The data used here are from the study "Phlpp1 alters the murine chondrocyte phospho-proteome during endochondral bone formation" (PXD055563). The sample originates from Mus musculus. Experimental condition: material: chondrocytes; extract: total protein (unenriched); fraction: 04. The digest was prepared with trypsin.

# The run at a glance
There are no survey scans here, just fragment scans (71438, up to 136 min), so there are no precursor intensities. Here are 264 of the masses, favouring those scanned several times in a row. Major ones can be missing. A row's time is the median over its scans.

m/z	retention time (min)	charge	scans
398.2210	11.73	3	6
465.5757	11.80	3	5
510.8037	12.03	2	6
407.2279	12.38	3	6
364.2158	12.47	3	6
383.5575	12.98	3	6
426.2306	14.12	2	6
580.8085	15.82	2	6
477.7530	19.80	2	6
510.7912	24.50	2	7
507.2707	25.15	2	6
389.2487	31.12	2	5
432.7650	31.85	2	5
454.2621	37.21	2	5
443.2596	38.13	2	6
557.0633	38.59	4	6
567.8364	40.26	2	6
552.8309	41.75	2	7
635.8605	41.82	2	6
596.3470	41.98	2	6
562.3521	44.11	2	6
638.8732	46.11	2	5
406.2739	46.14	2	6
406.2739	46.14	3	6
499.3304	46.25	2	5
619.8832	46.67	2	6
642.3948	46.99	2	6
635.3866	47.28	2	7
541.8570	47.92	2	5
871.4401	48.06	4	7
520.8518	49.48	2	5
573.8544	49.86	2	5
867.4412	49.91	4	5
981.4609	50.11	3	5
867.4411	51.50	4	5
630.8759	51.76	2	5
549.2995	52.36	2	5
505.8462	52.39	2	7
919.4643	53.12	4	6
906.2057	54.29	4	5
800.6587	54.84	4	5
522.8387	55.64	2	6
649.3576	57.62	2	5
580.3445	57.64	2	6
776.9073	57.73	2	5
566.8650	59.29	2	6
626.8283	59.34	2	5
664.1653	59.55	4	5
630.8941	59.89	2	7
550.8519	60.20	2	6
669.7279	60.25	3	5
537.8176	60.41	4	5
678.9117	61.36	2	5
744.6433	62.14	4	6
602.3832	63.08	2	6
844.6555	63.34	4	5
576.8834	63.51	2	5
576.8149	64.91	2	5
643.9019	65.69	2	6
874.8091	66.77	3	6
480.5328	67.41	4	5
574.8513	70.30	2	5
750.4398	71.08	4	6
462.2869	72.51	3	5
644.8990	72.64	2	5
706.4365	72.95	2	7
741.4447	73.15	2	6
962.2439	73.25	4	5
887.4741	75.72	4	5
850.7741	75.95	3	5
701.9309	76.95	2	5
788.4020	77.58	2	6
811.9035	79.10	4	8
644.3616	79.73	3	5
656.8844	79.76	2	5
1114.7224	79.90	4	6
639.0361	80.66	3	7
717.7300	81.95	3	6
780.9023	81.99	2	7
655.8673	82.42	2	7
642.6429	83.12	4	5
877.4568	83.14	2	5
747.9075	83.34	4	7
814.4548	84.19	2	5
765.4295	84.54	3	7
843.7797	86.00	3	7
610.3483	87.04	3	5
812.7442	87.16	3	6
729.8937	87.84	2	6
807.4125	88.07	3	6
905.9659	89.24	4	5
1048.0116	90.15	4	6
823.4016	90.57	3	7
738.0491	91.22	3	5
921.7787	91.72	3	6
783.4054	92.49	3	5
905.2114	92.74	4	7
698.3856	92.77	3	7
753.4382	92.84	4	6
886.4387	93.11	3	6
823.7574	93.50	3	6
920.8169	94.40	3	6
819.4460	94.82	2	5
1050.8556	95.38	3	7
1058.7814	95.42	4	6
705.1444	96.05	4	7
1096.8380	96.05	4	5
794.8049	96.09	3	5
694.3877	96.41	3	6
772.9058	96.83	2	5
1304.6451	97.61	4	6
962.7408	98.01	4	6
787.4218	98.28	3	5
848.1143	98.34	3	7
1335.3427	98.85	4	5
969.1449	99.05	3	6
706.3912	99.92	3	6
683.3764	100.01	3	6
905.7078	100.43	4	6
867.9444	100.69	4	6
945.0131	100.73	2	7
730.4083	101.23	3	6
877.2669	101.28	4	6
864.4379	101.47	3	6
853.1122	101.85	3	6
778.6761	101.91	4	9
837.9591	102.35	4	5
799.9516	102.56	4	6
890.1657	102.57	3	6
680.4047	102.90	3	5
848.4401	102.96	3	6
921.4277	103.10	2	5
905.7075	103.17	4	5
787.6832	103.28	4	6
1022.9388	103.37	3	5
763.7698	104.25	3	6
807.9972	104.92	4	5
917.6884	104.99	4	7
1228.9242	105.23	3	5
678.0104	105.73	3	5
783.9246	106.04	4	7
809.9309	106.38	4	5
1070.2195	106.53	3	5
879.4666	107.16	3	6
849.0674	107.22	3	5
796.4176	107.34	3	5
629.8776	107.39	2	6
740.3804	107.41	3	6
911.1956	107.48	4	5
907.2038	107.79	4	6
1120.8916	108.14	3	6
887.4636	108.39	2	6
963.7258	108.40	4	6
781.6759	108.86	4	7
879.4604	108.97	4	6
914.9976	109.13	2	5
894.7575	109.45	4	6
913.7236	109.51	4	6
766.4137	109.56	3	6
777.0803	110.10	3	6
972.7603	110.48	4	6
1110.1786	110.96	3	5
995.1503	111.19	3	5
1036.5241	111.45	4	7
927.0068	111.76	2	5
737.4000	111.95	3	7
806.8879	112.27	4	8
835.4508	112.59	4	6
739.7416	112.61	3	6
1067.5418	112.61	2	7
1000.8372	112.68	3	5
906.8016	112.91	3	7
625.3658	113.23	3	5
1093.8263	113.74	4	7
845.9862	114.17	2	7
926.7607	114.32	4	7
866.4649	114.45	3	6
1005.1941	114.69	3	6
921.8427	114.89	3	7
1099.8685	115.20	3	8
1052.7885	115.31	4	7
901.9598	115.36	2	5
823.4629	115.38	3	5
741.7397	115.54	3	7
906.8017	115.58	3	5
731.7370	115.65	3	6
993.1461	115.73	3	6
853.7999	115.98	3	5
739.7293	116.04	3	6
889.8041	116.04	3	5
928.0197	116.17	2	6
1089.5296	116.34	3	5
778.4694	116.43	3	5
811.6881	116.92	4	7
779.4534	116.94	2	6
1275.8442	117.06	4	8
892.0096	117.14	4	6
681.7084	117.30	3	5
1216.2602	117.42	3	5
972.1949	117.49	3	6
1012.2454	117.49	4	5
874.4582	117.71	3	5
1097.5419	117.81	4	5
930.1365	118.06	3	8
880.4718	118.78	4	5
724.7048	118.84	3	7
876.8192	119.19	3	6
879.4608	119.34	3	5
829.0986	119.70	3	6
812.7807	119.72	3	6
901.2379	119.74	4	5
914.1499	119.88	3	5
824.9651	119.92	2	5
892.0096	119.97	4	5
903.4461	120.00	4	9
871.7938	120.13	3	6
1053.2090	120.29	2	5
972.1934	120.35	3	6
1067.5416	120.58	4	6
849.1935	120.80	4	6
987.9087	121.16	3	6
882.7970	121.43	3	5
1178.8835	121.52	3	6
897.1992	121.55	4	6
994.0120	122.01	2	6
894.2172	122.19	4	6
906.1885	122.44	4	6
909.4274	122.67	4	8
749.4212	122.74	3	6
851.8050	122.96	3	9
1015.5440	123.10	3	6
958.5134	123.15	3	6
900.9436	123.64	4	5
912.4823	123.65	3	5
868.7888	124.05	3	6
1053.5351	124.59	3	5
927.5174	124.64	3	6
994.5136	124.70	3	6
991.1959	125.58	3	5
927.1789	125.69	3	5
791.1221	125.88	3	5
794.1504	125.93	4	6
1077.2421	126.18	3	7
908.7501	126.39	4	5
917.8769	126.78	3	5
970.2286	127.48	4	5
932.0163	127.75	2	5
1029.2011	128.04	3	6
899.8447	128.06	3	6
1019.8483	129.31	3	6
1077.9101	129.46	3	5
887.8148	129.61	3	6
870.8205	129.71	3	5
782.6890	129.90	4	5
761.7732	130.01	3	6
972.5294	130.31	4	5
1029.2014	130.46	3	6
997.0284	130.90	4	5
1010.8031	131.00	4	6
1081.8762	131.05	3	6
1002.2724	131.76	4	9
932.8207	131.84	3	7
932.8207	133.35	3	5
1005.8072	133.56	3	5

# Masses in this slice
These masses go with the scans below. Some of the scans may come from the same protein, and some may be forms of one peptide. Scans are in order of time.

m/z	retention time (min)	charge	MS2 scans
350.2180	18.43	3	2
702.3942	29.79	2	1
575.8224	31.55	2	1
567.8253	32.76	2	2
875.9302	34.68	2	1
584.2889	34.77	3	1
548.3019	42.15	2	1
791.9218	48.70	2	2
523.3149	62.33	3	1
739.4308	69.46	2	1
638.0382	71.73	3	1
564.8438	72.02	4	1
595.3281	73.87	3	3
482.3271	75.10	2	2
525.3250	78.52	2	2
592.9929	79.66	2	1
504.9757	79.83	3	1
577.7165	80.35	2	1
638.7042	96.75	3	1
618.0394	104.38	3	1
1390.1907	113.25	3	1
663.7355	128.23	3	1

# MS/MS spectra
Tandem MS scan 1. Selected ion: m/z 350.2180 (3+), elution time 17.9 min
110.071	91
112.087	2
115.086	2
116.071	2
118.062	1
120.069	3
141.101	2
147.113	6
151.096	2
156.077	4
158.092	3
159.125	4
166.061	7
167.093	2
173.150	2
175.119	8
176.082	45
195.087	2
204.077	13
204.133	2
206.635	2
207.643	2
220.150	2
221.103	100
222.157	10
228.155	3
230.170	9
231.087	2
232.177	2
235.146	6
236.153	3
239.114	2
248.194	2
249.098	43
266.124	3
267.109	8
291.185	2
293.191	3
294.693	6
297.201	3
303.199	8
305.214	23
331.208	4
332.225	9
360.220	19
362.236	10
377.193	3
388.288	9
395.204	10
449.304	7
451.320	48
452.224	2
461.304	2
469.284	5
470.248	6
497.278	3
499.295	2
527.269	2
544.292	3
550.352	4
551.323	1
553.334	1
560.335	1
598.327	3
Fragment assignments: none
Putative peptide: unidentified

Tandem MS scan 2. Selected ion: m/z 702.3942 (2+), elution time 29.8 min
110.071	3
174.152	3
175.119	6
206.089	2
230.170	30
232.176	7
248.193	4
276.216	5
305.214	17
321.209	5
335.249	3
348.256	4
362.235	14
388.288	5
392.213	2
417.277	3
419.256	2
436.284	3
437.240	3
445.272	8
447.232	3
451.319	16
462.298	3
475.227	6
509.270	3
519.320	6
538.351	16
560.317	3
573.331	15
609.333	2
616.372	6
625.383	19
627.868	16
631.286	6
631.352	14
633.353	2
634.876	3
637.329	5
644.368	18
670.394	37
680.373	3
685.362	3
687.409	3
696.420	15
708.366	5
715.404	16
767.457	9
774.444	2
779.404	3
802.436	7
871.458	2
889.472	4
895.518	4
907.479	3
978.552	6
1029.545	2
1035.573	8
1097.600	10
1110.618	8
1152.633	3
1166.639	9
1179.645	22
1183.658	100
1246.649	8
Fragment assignments: y1 +K(tmtpro) (451.319) | y2 +S (538.351) | y3 +S (625.383) | y4 +A (696.420) | y5 +A (767.457) | y6 +Q (895.518) | b1 +(tmtpro)-G (362.235) | b2 +M(ox) (509.270) | b3 +Q (637.329) | b4 +A (708.366) | b5 +A (779.404) | y7-CH4SO (978.552) | b2-CH4SO (445.272) | b3-CH4SO (573.331) | b4-CH4SO (644.368) | b5-CH4SO (715.404) | b6-CH4SO (802.436) | b7-CH4SO (889.472) | a3 (609.333) | a4 (680.373) | precursor-CH4SO(2+) (670.394) | whole tag (305.214)
Putative peptide: (tmtpro)-GM(ox)QAASSK(tmtpro) (firm, 99%)
Source protein: Splicing regulator SDE2 (Sde2, Q8K1J5)

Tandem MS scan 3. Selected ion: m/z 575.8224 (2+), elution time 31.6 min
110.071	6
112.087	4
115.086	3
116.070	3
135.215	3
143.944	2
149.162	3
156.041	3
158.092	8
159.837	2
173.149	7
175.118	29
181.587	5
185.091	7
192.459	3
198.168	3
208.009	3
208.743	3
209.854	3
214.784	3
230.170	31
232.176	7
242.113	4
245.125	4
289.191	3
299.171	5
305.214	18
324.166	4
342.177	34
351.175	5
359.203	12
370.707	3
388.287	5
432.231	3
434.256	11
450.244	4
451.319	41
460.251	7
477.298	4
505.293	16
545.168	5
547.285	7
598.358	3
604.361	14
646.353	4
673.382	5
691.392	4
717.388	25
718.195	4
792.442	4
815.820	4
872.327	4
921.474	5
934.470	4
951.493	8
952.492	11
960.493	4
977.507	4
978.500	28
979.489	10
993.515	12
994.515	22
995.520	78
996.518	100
Fragment assignments: y1 +R (175.118) | y3 +P(ox)A (359.203) | y4 +T (460.251) | y5 +S (547.285) | y6 +V (646.353) | y7 +A (717.388) | b1 +(tmtpro)-E (434.256) | b2 +A (505.293) | b3 +V (604.361) | b4 +S (691.392) | b5 +T (792.442) | y1-NH3 (158.092) | y3-NH3 (342.177) | b4-H2O (673.382) | a2 (477.298) | imm R-NH3 (112.087) | whole tag (305.214)
Putative peptide: (tmtpro)-EAVSTP(ox)AR (fair, 65%)
Source protein: Coiled-coil domain-containing protein 50 (Ccdc50, Q810U5), if the peptide is right

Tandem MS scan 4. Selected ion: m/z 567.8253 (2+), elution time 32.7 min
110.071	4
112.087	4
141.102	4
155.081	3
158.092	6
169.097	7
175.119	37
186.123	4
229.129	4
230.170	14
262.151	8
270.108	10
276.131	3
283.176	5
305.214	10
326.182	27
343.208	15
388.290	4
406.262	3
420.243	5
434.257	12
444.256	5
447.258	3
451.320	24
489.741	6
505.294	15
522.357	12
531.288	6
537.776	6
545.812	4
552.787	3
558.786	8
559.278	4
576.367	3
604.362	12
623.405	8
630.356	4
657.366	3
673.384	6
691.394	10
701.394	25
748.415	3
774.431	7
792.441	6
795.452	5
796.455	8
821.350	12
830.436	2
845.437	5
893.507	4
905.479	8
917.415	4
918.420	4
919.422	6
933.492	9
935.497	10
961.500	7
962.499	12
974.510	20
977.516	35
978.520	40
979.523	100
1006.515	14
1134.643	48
Fragment assignments: y1 +R (175.119) | y3 +PA (343.208) | y4 +T (444.256) | y5 +S (531.288) | y6 +V (630.356) | y7 +A (701.394) | b1 +(tmtpro)-E (434.257) | b2 +A (505.294) | b3 +V (604.362) | b4 +S (691.394) | b5 +T (792.441) | y1-NH3 (158.092) | y2-NH3 (229.129) | y3-NH3 (326.182) | b4-H2O (673.384) | b5-H2O (774.431) | a1 (406.262) | a3 (576.367) | precursor (1134.643) | imm R-NH3 (112.087) | whole tag (305.214)
Putative peptide: (tmtpro)-EAVSTPAR (firm, 99%)
Source protein: Coiled-coil domain-containing protein 50 (Ccdc50, Q810U5)

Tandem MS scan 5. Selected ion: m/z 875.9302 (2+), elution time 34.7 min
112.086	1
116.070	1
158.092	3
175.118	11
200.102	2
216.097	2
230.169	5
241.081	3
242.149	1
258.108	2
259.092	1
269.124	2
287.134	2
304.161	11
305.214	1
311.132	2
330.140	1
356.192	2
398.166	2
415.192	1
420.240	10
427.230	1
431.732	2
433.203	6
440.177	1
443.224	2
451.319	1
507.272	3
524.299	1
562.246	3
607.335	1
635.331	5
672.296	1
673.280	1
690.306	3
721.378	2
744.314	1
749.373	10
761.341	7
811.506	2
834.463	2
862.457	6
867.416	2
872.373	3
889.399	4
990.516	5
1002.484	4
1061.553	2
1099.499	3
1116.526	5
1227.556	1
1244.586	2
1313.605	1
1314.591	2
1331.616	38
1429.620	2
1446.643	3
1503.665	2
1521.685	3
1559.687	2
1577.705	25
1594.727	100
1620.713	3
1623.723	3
Fragment assignments: y1 +R (175.118) | y2 +E (304.161) | y3 +E (433.203) | y4 +E (562.246) | y5 +Q (690.306) | y6 +A (761.341) | y7 +Q (889.399) | y8 +L (1002.484) | y9 +N (1116.526) | y10 +Q (1244.586) | y11 +S (1331.616) | b1 +(tmtpro)-D (420.240) | b2 +S (507.272) | b3 +Q (635.331) | b4 +N (749.373) | b5 +L (862.457) | b6 +Q (990.516) | b7 +A (1061.553) | y1-NH3 (158.092) | y2-NH3 (287.134) | y3-H2O (415.192) | y5-H2O (672.296) | y5-NH3 (673.280) | y6-NH3 (744.314) | y7-NH3 (872.373) | y9-NH3 (1099.499) | y10-NH3 (1227.556) | y11-H2O (1313.605) | y11-NH3 (1314.591) | a3 (607.335) | a4 (721.378) | a5 (834.463) | precursor-NH3(2+) (867.416) | int QA (200.102) | int SQ (216.097) | int EE-H2O (241.081) | int LQ (242.149) | int QE (258.108) | int EE (259.092) | int SQN (330.140) | int QNL (356.192) | int NLQA (427.230) | int SQNL (443.224) | imm R-NH3 (112.086) | whole tag (305.214)
Putative peptide: (tmtpro)-DSQNLQAQEEER (firm, 99%)
Source protein: Smad nuclear-interacting protein 1 (Snip1, Q8BIZ6)

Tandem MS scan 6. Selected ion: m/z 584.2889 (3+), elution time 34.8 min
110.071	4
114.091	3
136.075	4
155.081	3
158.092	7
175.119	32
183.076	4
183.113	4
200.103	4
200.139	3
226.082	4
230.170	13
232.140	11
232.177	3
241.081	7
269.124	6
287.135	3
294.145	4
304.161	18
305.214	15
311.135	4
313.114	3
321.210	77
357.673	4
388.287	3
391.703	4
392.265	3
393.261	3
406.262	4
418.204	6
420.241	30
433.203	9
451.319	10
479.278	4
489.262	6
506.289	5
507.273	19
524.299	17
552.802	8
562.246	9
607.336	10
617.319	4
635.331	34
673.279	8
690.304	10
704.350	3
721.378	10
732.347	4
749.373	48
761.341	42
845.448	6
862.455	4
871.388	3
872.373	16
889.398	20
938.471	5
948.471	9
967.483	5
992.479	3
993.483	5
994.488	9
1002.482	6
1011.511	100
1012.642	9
The same neutral mass as scan 5, at another charge and at about the same time. Recurring here: that scan's y1, y2, y3, y4, y5, y6, y7 and y8.
Fragment assignments: y1 +R (175.119) | y2 +E (304.161) | y3 +E (433.203) | y4 +E (562.246) | y5 +Q (690.304) | y6 +A (761.341) | y7 +Q (889.398) | y8 +L (1002.482) | b1 +(tmtpro)-D (420.241) | b2 +S (507.273) | b3 +Q (635.331) | b4 +N (749.373) | b5 +L (862.455) | y1-NH3 (158.092) | y2-NH3 (287.135) | y5-NH3 (673.279) | y7-H2O (871.388) | y7-NH3 (872.373) | b2-H2O (489.262) | b3-H2O (617.319) | b4-NH3 (732.347) | a2 (479.278) | a3 (607.336) | a4 (721.378) | int QA (200.103) | whole tag (305.214)
Putative peptide: (tmtpro)-DSQNLQAQEEER (firm, 99%)
Source protein: Smad nuclear-interacting protein 1 (Snip1, Q8BIZ6)

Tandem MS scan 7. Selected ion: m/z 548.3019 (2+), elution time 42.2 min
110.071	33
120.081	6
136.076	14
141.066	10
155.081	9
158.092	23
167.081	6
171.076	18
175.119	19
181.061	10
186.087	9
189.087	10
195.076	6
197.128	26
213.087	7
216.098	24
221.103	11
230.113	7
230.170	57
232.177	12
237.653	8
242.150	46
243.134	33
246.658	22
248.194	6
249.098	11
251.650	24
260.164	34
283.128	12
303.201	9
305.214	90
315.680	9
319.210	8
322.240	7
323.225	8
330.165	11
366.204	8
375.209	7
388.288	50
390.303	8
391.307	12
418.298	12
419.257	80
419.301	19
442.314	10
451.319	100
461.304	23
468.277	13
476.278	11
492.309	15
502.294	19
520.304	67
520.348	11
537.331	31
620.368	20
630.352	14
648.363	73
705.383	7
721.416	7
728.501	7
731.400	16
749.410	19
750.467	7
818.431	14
Fragment assignments: y2 +QI (260.164) | b1 +(tmtpro)-N (419.257) | b2 +T (520.304) | b3 +Q (648.363) | b4 +T (749.410) | y2-H2O (242.150) | y2-NH3 (243.134) | y3-NH3 (330.165) | b2-H2O (502.294) | b3-H2O (630.352) | b4-H2O (731.400) | b5-H2O (818.431) | a2 (492.309) | a3 (620.368) | a4 (721.416) | whole tag (305.214)
Putative peptide: (tmtpro)-NTQTSQI (firm, 99%)
Source protein: BRISC complex subunit Abraxas 2 (Abraxas2, Q3TCJ1)

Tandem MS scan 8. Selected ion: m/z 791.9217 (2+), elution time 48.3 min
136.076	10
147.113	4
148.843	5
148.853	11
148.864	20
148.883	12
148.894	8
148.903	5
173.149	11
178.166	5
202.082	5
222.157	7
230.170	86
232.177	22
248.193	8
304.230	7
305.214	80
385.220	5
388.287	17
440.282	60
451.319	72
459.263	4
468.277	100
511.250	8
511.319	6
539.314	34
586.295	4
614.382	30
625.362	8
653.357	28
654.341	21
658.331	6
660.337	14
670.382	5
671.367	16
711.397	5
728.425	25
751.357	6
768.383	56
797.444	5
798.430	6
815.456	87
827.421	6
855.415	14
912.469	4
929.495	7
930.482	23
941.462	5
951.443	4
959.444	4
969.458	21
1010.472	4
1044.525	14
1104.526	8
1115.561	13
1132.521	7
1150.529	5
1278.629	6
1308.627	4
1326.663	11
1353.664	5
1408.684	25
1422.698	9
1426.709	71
Fragment assignments: y1 +K(tmtpro) (451.319) | y2 +Y (614.382) | y3 +N (728.425) | y4 +S (815.456) | y5 +N(deam) (930.482) | y6 +N (1044.525) | y7 +A (1115.561) | b1 +(tmtpro)-Y (468.277) | b2 +A (539.314) | b3 +N (653.357) | b4 +N(deam) (768.383) | b5 +S (855.415) | b6 +N (969.458) | b7 +Y (1132.521) | y3-NH3 (711.397) | y4-H2O (797.444) | y4-NH3 (798.430) | y5-H2O (912.469) | b4-NH3 (751.357) | b6-H2O (951.443) | a1 (440.282) | a2 (511.319) | a3 (625.362) | a5 (827.421) | a6 (941.462) | a7 (1104.526) | int SN (202.082) | imm Y (136.076) | whole tag (305.214)
Putative peptide: (tmtpro)-YANN(deam)SNYK(tmtpro) (good, 95%)
Source protein: Protein mago nashi homolog (Magoh, P61327) (or a close relative)

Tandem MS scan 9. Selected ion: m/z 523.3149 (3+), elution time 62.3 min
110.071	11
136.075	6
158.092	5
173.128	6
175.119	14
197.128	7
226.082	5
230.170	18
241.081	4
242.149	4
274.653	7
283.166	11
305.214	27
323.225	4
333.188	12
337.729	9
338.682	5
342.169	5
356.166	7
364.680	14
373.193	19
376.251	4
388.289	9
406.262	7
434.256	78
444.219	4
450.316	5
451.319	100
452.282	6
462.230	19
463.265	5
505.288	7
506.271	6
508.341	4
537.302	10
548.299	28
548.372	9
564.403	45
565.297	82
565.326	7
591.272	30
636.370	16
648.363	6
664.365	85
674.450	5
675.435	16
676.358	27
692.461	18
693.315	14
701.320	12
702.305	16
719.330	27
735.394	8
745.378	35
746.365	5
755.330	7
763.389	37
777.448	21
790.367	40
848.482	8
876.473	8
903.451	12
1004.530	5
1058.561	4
Fragment assignments: y1 +K(tmtpro) (451.319) | y2 +I (564.403) | y3 +Q (692.461) | b1 +(tmtpro)-E (434.256) | b2 +N (548.299) | b3 +Q (676.358) | b4 +S (763.389) | b5 +L (876.473) | b6 +Q (1004.530) | y3-H2O (674.450) | y3-NH3 (675.435) | b4-H2O (745.378) | b4-NH3 (746.365) | a1 (406.262) | a3 (648.363) | a4 (735.394) | whole tag (305.214)
Putative peptide: (tmtpro)-ENQSLQIK(tmtpro) (firm, 99%)
Source protein: Early endosome antigen 1 (Eea1, Q8BL66)
Probable second peptide in the scan: (tmtpro)-EMVLAQEESAR (3+), giving y1 (175.119) | y3 (333.188) | y4 (462.230) | b2 (565.297) | y5 (591.272) | b3 (664.365) | y6 (719.330) | b4 (777.448) | y7 (790.367) | b5 (848.482) | y8 (903.451)

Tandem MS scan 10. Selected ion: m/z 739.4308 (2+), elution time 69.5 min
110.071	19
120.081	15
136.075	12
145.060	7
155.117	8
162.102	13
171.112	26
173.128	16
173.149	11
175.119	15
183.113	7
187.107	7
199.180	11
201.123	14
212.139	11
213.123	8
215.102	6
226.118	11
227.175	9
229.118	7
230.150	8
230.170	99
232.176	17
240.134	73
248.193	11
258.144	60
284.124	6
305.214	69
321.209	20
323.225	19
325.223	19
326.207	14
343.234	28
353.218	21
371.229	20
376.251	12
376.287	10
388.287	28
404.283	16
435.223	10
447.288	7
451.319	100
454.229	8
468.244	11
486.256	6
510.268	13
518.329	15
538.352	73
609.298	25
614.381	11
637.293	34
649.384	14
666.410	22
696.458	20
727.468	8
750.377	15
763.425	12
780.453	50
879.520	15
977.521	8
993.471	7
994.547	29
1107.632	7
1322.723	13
Fragment assignments: y1 +K(tmtpro) (451.319) | y2 +S (538.352) | y3 +Q (666.410) | y4 +N (780.453) | y5 +V (879.520) | y6 +D (994.547) | y7 +I (1107.632) | b2 +IG (171.112) | b3 +S (258.144) | b4 +L (371.229) | y3-NH3 (649.384) | y4-NH3 (763.425) | y6-NH3 (977.521) | b3-H2O (240.134) | b4-H2O (353.218) | a3 (230.150) | a4 (343.234) | int GS (145.060) | int SL-CO (173.128) | int SL-H2O (183.113) | int DV-CO (187.107) | int LI-CO (199.180) | int SL (201.123) | int DV (215.102) | int LI (227.175) | int ID (229.118) | whole tag (305.214)
Putative peptide: IGSLIDVNQSK(tmtpro) (firm, 99%)
Source protein: Protein mago nashi homolog (Magoh, P61327) (or a close relative)

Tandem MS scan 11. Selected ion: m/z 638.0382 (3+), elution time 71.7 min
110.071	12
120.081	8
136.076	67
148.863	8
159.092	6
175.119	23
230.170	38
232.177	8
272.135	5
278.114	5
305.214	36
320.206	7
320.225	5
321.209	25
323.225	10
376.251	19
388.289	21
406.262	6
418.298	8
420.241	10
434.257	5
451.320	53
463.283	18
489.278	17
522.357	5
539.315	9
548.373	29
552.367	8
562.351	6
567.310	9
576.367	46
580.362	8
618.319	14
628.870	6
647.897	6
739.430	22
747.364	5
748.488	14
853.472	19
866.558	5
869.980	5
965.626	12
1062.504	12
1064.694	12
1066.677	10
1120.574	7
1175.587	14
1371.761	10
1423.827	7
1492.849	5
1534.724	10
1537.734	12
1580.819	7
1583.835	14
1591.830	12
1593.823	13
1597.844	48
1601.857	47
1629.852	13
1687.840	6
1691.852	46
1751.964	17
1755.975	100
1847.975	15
Fragment assignments: y1 +R (175.119) | y4 +SIN (489.278) | y5 +E (618.319) | y6 +E (747.364) | y9 +SEV (1062.504) | y10 +L (1175.587) | b4 (1066.677) | b6(2+) +VE (647.897) | b7 +E (1423.827) | y2-NH3 (272.135) | b8-H2O (1492.849) | whole tag (305.214)
Putative peptide: (tmtpro)-K(tmtpro)LSEVEESINR (good, 90%)
Source protein: COMM domain-containing protein 1 (Commd1, Q8K4M5)

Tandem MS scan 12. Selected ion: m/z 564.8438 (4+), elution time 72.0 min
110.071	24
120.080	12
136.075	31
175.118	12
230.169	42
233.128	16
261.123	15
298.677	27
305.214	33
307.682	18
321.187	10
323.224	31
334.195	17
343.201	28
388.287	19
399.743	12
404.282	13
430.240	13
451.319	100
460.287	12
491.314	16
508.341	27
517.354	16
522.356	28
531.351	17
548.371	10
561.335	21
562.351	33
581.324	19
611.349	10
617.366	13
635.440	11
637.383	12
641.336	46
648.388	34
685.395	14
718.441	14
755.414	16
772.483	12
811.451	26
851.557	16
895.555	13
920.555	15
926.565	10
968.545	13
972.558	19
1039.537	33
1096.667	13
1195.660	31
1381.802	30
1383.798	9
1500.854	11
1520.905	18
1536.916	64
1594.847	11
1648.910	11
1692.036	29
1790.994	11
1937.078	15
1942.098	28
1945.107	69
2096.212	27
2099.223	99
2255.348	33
Fragment assignments: none
Putative peptide: no reliable match

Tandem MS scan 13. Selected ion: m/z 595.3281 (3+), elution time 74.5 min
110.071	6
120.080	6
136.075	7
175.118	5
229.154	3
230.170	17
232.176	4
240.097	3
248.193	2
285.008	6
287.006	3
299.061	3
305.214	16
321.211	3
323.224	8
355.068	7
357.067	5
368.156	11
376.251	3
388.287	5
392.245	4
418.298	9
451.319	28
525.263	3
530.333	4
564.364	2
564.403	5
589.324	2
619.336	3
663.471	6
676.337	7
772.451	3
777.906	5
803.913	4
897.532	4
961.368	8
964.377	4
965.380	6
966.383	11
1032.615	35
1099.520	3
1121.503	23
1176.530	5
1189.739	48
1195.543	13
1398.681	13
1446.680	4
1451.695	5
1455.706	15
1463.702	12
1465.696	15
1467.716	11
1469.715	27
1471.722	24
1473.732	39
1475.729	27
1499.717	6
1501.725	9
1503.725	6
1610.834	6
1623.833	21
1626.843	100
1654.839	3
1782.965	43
Fragment assignments: y1 +K(tmtpro) (451.319) | y2 +L (564.403) | y3 +V (663.471) | y5 +PD(na) (897.532) | b1 +(tmtpro)-S (392.245) | b8 (1121.503) | b4-H2O (619.336) | precursor-H2O(3+) (589.324) | imm Y (136.075) | whole tag (305.214)
Putative peptide: (tmtpro)-SSGTSYPDVLK(tmtpro), carrying a sodium ion in place of a proton (+21.982 Da) at an undetermined site (tentative, 40%)
Source protein: Serine protease 1 (PRSS1, P00760, Bos taurus), a common contaminant, if the peptide is right

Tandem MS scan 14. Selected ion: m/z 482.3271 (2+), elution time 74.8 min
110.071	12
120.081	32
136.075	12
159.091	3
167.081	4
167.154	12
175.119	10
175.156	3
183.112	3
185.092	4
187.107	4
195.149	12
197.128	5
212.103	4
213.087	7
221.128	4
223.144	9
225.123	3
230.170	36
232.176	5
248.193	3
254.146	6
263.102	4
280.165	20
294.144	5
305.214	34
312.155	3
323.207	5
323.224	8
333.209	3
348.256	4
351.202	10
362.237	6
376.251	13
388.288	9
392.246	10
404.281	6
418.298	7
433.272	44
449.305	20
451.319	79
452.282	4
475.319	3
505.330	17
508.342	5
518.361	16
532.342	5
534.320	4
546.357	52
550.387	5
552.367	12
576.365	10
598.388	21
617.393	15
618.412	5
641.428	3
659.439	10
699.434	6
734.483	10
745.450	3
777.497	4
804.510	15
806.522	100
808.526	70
Fragment assignments: none
Putative peptide: no confident match

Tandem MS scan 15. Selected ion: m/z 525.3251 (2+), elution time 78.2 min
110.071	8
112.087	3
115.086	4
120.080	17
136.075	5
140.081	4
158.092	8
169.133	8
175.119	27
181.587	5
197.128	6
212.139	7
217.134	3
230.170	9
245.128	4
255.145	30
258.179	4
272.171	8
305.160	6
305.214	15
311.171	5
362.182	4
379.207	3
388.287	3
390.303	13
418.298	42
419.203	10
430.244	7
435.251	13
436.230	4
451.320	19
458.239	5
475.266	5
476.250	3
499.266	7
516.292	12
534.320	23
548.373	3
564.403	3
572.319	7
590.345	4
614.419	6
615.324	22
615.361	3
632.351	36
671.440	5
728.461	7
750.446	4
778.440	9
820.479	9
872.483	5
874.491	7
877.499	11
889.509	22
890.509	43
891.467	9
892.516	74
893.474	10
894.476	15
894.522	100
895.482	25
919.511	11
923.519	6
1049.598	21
Fragment assignments: y1 +R (175.119) | y3 +GF (379.207) | y4 +G (436.230) | y6 +PV (632.351) | b1 +(tmtpro)-L (418.298) | b3 +PV (614.419) | b4 +G (671.440) | b5 +G (728.461) | y1-NH3 (158.092) | y2-NH3 (305.160) | y3-NH3 (362.182) | y4-NH3 (419.203) | y6-NH3 (615.324) | a1 (390.303) | int PVGG (311.171) | int PVGGF (458.239) | imm R-NH3 (112.087) | imm F (120.080) | whole tag (305.214)
Putative peptide: (tmtpro)-LPVGGFR (firm, 99%)
Source protein: E3 ubiquitin-protein ligase TRIP12 (Trip12, G5E870)

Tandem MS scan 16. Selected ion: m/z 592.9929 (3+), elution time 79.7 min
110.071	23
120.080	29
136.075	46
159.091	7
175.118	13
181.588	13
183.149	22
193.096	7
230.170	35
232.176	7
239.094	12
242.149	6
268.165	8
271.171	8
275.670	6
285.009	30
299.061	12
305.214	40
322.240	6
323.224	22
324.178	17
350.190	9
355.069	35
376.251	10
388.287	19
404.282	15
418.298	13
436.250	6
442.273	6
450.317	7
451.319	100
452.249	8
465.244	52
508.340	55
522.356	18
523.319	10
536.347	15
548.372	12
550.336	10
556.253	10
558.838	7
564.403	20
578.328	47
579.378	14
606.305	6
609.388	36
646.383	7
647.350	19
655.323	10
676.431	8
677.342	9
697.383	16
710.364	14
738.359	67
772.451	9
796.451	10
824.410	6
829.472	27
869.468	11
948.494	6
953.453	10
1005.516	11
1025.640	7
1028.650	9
Fragment assignments: y1 +K(tmtpro) (451.319) | y2 +G (508.340) | y3 +T (609.388) | y4 +Y (772.451) | y5 +G (829.472) | b1 +(tmtpro)-C(cam) (465.244) | b2 +I (578.328) | b3 +C(cam) (738.359) | b5 +PL (948.494) | b6 +G (1005.516) | a2 (550.336) | a3 (710.364) | int PLG (268.165) | imm Y (136.075) | whole tag (305.214)
Putative peptide: (tmtpro)-C(cam)IC(cam)PLGYTGK(tmtpro) (firm, 99%)
Source protein: Neurogenic locus notch homolog protein 2 (Notch2, O35516)

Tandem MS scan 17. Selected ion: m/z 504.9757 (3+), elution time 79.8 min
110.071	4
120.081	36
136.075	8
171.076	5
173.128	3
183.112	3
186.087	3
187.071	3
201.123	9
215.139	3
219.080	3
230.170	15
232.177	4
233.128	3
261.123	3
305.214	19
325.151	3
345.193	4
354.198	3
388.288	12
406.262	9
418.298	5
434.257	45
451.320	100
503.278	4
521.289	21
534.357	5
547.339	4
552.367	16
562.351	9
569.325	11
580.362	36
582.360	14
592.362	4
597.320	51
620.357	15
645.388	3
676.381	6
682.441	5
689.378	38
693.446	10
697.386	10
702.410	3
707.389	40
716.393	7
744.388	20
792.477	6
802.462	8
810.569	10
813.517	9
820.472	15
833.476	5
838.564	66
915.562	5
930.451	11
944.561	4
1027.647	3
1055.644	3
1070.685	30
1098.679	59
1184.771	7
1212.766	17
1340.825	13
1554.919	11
Fragment assignments: y1 +K(tmtpro) (451.320) | y2 +E (580.362) | y3 +L (693.446) | b1 +(tmtpro)-E (434.257) | b2 +S (521.289) | b3 +V (620.357) | b4 +S (707.389) | b5 +L (820.472) | y2-H2O (562.351) | b2-H2O (503.278) | b4-H2O (689.378) | b5-H2O (802.462) | a1 (406.262) | a3 (592.362) | a5 (792.477) | whole tag (305.214)
Putative peptide: (tmtpro)-ESVSLLEK(tmtpro) (firm, 99%)
Source protein: Early endosome antigen 1 (Eea1, Q8BL66)

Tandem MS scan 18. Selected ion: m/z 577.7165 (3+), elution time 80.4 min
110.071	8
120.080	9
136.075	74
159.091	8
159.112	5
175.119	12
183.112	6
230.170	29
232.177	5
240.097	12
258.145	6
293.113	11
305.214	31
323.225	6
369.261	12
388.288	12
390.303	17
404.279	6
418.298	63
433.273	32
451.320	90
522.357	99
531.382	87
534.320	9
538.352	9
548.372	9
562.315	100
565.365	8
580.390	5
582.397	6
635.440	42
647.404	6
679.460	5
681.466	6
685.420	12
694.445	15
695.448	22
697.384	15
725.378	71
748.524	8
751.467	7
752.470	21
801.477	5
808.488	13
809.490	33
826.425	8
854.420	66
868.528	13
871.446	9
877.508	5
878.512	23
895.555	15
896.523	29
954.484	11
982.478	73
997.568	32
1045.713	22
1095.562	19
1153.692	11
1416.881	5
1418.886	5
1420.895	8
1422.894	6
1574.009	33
Fragment assignments: y1 +K(tmtpro) (451.320) | y2 +S (538.352) | y3 +F (685.420) | y5 +PI (895.555) | b1(2+) +(tmtpro)-K(tmtpro) (369.261) | imm F (120.080) | whole tag (305.214)
Putative peptide: (tmtpro)-K(tmtpro)VPIFSK(tmtpro) (good, 90%)
Source protein: Mediator of RNA polymerase II transcription subunit 12 (Med12, A2AGH6)
Probable second peptide in the scan: (tmtpro)-QEYEQLIAK(tmtpro) (3+), giving y2 (522.357) | b2 (562.315) | y3 (635.440) | b3 (725.378) | y4 (748.524) | b4 (854.420) | b5 (982.478) | b6 (1095.562)

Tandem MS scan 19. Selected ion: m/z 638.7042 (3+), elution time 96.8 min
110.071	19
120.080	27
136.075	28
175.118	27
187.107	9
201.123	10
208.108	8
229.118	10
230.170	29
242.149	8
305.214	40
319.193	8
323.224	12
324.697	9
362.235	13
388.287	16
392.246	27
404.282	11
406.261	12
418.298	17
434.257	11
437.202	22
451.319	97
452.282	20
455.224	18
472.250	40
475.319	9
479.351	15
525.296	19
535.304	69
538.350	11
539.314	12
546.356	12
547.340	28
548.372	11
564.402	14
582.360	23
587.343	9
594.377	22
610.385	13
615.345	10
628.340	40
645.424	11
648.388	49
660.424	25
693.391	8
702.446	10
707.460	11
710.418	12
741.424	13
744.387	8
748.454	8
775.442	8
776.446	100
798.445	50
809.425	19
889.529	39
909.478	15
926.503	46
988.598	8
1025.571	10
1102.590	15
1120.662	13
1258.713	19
Fragment assignments: y1 +R (175.118) | y4 +PAE (472.250) | y6 +GV (628.340) | y7 +L (741.424) | y8 +G (798.445) | y9 +Q (926.503) | y10 +V (1025.571) | b1 +(tmtpro)-T (406.261) | b2 +E (535.304) | b3 +I (648.388) | b4 +Q (776.446) | b5 +L (889.529) | b6 +V (988.598) | y4-NH3 (455.224) | y9-NH3 (909.478) | a4 (748.454) | int IQ (242.149) | whole tag (305.214)
Putative peptide: (tmtpro)-TEIQLVQGLGVPAER (firm, 99%)
Source protein: Ornithine decarboxylase (Odc1, P00860)

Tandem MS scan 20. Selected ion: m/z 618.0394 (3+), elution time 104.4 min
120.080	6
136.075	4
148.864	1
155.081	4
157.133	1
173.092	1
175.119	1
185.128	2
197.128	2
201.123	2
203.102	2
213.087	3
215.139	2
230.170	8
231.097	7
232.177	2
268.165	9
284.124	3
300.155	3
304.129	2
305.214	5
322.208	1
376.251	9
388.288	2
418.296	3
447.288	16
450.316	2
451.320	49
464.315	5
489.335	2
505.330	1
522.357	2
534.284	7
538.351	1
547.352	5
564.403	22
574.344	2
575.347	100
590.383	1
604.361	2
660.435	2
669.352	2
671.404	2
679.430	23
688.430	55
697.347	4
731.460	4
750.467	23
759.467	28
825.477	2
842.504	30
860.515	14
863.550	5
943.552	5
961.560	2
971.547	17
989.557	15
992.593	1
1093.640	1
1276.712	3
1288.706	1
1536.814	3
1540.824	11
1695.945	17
Fragment assignments: y1 +K(tmtpro) (451.320) | y2 +I (564.403) | y3 +D (679.430) | y4 +A (750.467) | y5 +I (863.550) | y6 +E (992.593) | y7 +T (1093.640) | b1 +(tmtpro)-A (376.251) | b2 +A (447.288) | b3 +Q (575.347) | b4 +L (688.430) | b5 +A (759.467) | b6 +T (860.515) | b7 +E (989.557) | b10 +IAD (1288.706) | b4-NH3 (671.404) | b6-H2O (842.504) | b7-H2O (971.547) | a3 (547.352) | a4 (660.435) | a7 (961.560) | int AT-H2O (155.081) | int LA-CO (157.133) | int AT (173.092) | int LA (185.128) | int TE-CO (203.102) | int TE-H2O (213.087) | int TE (231.097) | int IAD (300.155) | whole tag (305.214)
Putative peptide: (tmtpro)-AAQLATEIADIK(tmtpro) (firm, 99%)
Source protein: Early endosome antigen 1 (Eea1, Q8BL66)

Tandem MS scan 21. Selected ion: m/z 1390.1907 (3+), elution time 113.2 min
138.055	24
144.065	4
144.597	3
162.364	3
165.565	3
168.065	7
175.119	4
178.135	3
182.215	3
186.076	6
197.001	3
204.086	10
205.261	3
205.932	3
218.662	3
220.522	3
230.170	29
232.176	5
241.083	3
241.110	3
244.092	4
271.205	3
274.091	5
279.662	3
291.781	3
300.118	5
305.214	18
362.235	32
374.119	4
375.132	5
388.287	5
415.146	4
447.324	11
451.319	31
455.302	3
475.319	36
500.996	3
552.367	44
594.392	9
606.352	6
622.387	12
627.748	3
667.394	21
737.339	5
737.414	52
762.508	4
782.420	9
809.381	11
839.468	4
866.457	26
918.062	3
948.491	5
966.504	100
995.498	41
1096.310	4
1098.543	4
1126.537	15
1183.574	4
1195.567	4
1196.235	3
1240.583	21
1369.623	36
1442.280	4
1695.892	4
Fragment assignments: none
Putative peptide: no confident match

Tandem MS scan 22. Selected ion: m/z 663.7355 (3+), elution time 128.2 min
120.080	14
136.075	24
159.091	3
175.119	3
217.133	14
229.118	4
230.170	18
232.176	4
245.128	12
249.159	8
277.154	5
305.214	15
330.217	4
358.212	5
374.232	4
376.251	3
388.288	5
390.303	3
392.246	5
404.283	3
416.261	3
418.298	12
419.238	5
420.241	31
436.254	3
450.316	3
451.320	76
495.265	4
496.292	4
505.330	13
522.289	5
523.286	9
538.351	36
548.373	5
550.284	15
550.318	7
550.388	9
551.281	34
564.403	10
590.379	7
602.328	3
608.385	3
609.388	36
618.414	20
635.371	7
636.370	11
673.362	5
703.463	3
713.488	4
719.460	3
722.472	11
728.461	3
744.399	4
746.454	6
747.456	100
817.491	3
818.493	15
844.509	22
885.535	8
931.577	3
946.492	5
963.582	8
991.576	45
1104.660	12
Fragment assignments: y1 +K(tmtpro) (451.320) | y2 +S (538.351) | y3 +A (609.388) | y4 +L (722.472) | y5 +Y (885.535) | b1 +(tmtpro)-S (392.246) | b2 +L (505.330) | b3 +L (618.414) | b4 +E (747.456) | b5 +P (844.509) | b6 +F (991.576) | b7 +I (1104.660) | a4 (719.460) | a6 (963.582) | int PF-CO (217.133) | int PF (245.128) | int IY-CO (249.159) | int IY (277.154) | int PFI (358.212) | imm F (120.080) | imm Y (136.075) | whole tag (305.214)
Putative peptide: (tmtpro)-SLLEPFIYLASK(tmtpro) (firm, 99%)
Source protein: NF-kappa-B inhibitor-interacting Ras-like protein 2 (Nkiras2, Q9CR56)

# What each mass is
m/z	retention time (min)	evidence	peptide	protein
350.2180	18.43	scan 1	unlabelled	-
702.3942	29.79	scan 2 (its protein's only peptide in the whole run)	(tmtpro)-GM(ox)QAASSK(tmtpro)	Sde2 (rests on one peptide)
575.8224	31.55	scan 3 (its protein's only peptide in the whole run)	(tmtpro)-EAVSTP(ox)AR (uncertain)	Ccdc50, if the peptide is right (rests on one peptide)
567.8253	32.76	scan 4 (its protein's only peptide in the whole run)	(tmtpro)-EAVSTPAR	Ccdc50 (rests on one peptide)
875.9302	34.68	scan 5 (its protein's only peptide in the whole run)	(tmtpro)-DSQNLQAQEEER	Snip1 (rests on one peptide)
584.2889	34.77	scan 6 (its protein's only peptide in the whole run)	(tmtpro)-DSQNLQAQEEER	Snip1 (rests on one peptide)
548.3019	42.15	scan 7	(tmtpro)-NTQTSQI	Abraxas2
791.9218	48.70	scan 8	(tmtpro)-YANN(deam)SNYK(tmtpro)	Magoh (or a close relative)
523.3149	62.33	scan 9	(tmtpro)-ENQSLQIK(tmtpro)	Eea1
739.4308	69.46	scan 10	IGSLIDVNQSK(tmtpro)	Magoh (or a close relative)
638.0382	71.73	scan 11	(tmtpro)-K(tmtpro)LSEVEESINR	Commd1
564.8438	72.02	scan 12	unlabelled	-
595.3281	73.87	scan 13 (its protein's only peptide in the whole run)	(tmtpro)-SSGTSYPDVLK(tmtpro), carrying a sodium ion in place of a proton (+21.982 Da) at an undetermined site (only a guess)	PRSS1 of Bos taurus, a contaminant, if the peptide is right (rests on one peptide)
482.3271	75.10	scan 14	unlabelled	-
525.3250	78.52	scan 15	(tmtpro)-LPVGGFR	Trip12
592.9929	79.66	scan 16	(tmtpro)-C(cam)IC(cam)PLGYTGK(tmtpro)	Notch2
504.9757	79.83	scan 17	(tmtpro)-ESVSLLEK(tmtpro)	Eea1
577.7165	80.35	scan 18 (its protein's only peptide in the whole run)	(tmtpro)-K(tmtpro)VPIFSK(tmtpro)	Med12 (rests on one peptide)
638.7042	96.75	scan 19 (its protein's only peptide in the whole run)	(tmtpro)-TEIQLVQGLGVPAER	Odc1 (rests on one peptide)
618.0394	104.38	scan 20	(tmtpro)-AAQLATEIADIK(tmtpro)	Eea1
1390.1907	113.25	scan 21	unlabelled	-
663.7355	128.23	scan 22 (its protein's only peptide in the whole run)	(tmtpro)-SLLEPFIYLASK(tmtpro)	Nkiras2 (rests on one peptide)

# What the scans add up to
- Scans 8 and 10: 2 peptides of Protein mago nashi homolog (Magoh, P61327). These scans cover residues 34-41 and 104-114 of its 146 residues. Each could also come from a close relative.
- Scans 9, 17 and 20: 3 peptides of Early endosome antigen 1 (Eea1, Q8BL66). These scans cover residues 165-176, 537-544 and 1333-1340 of its 1411 residues.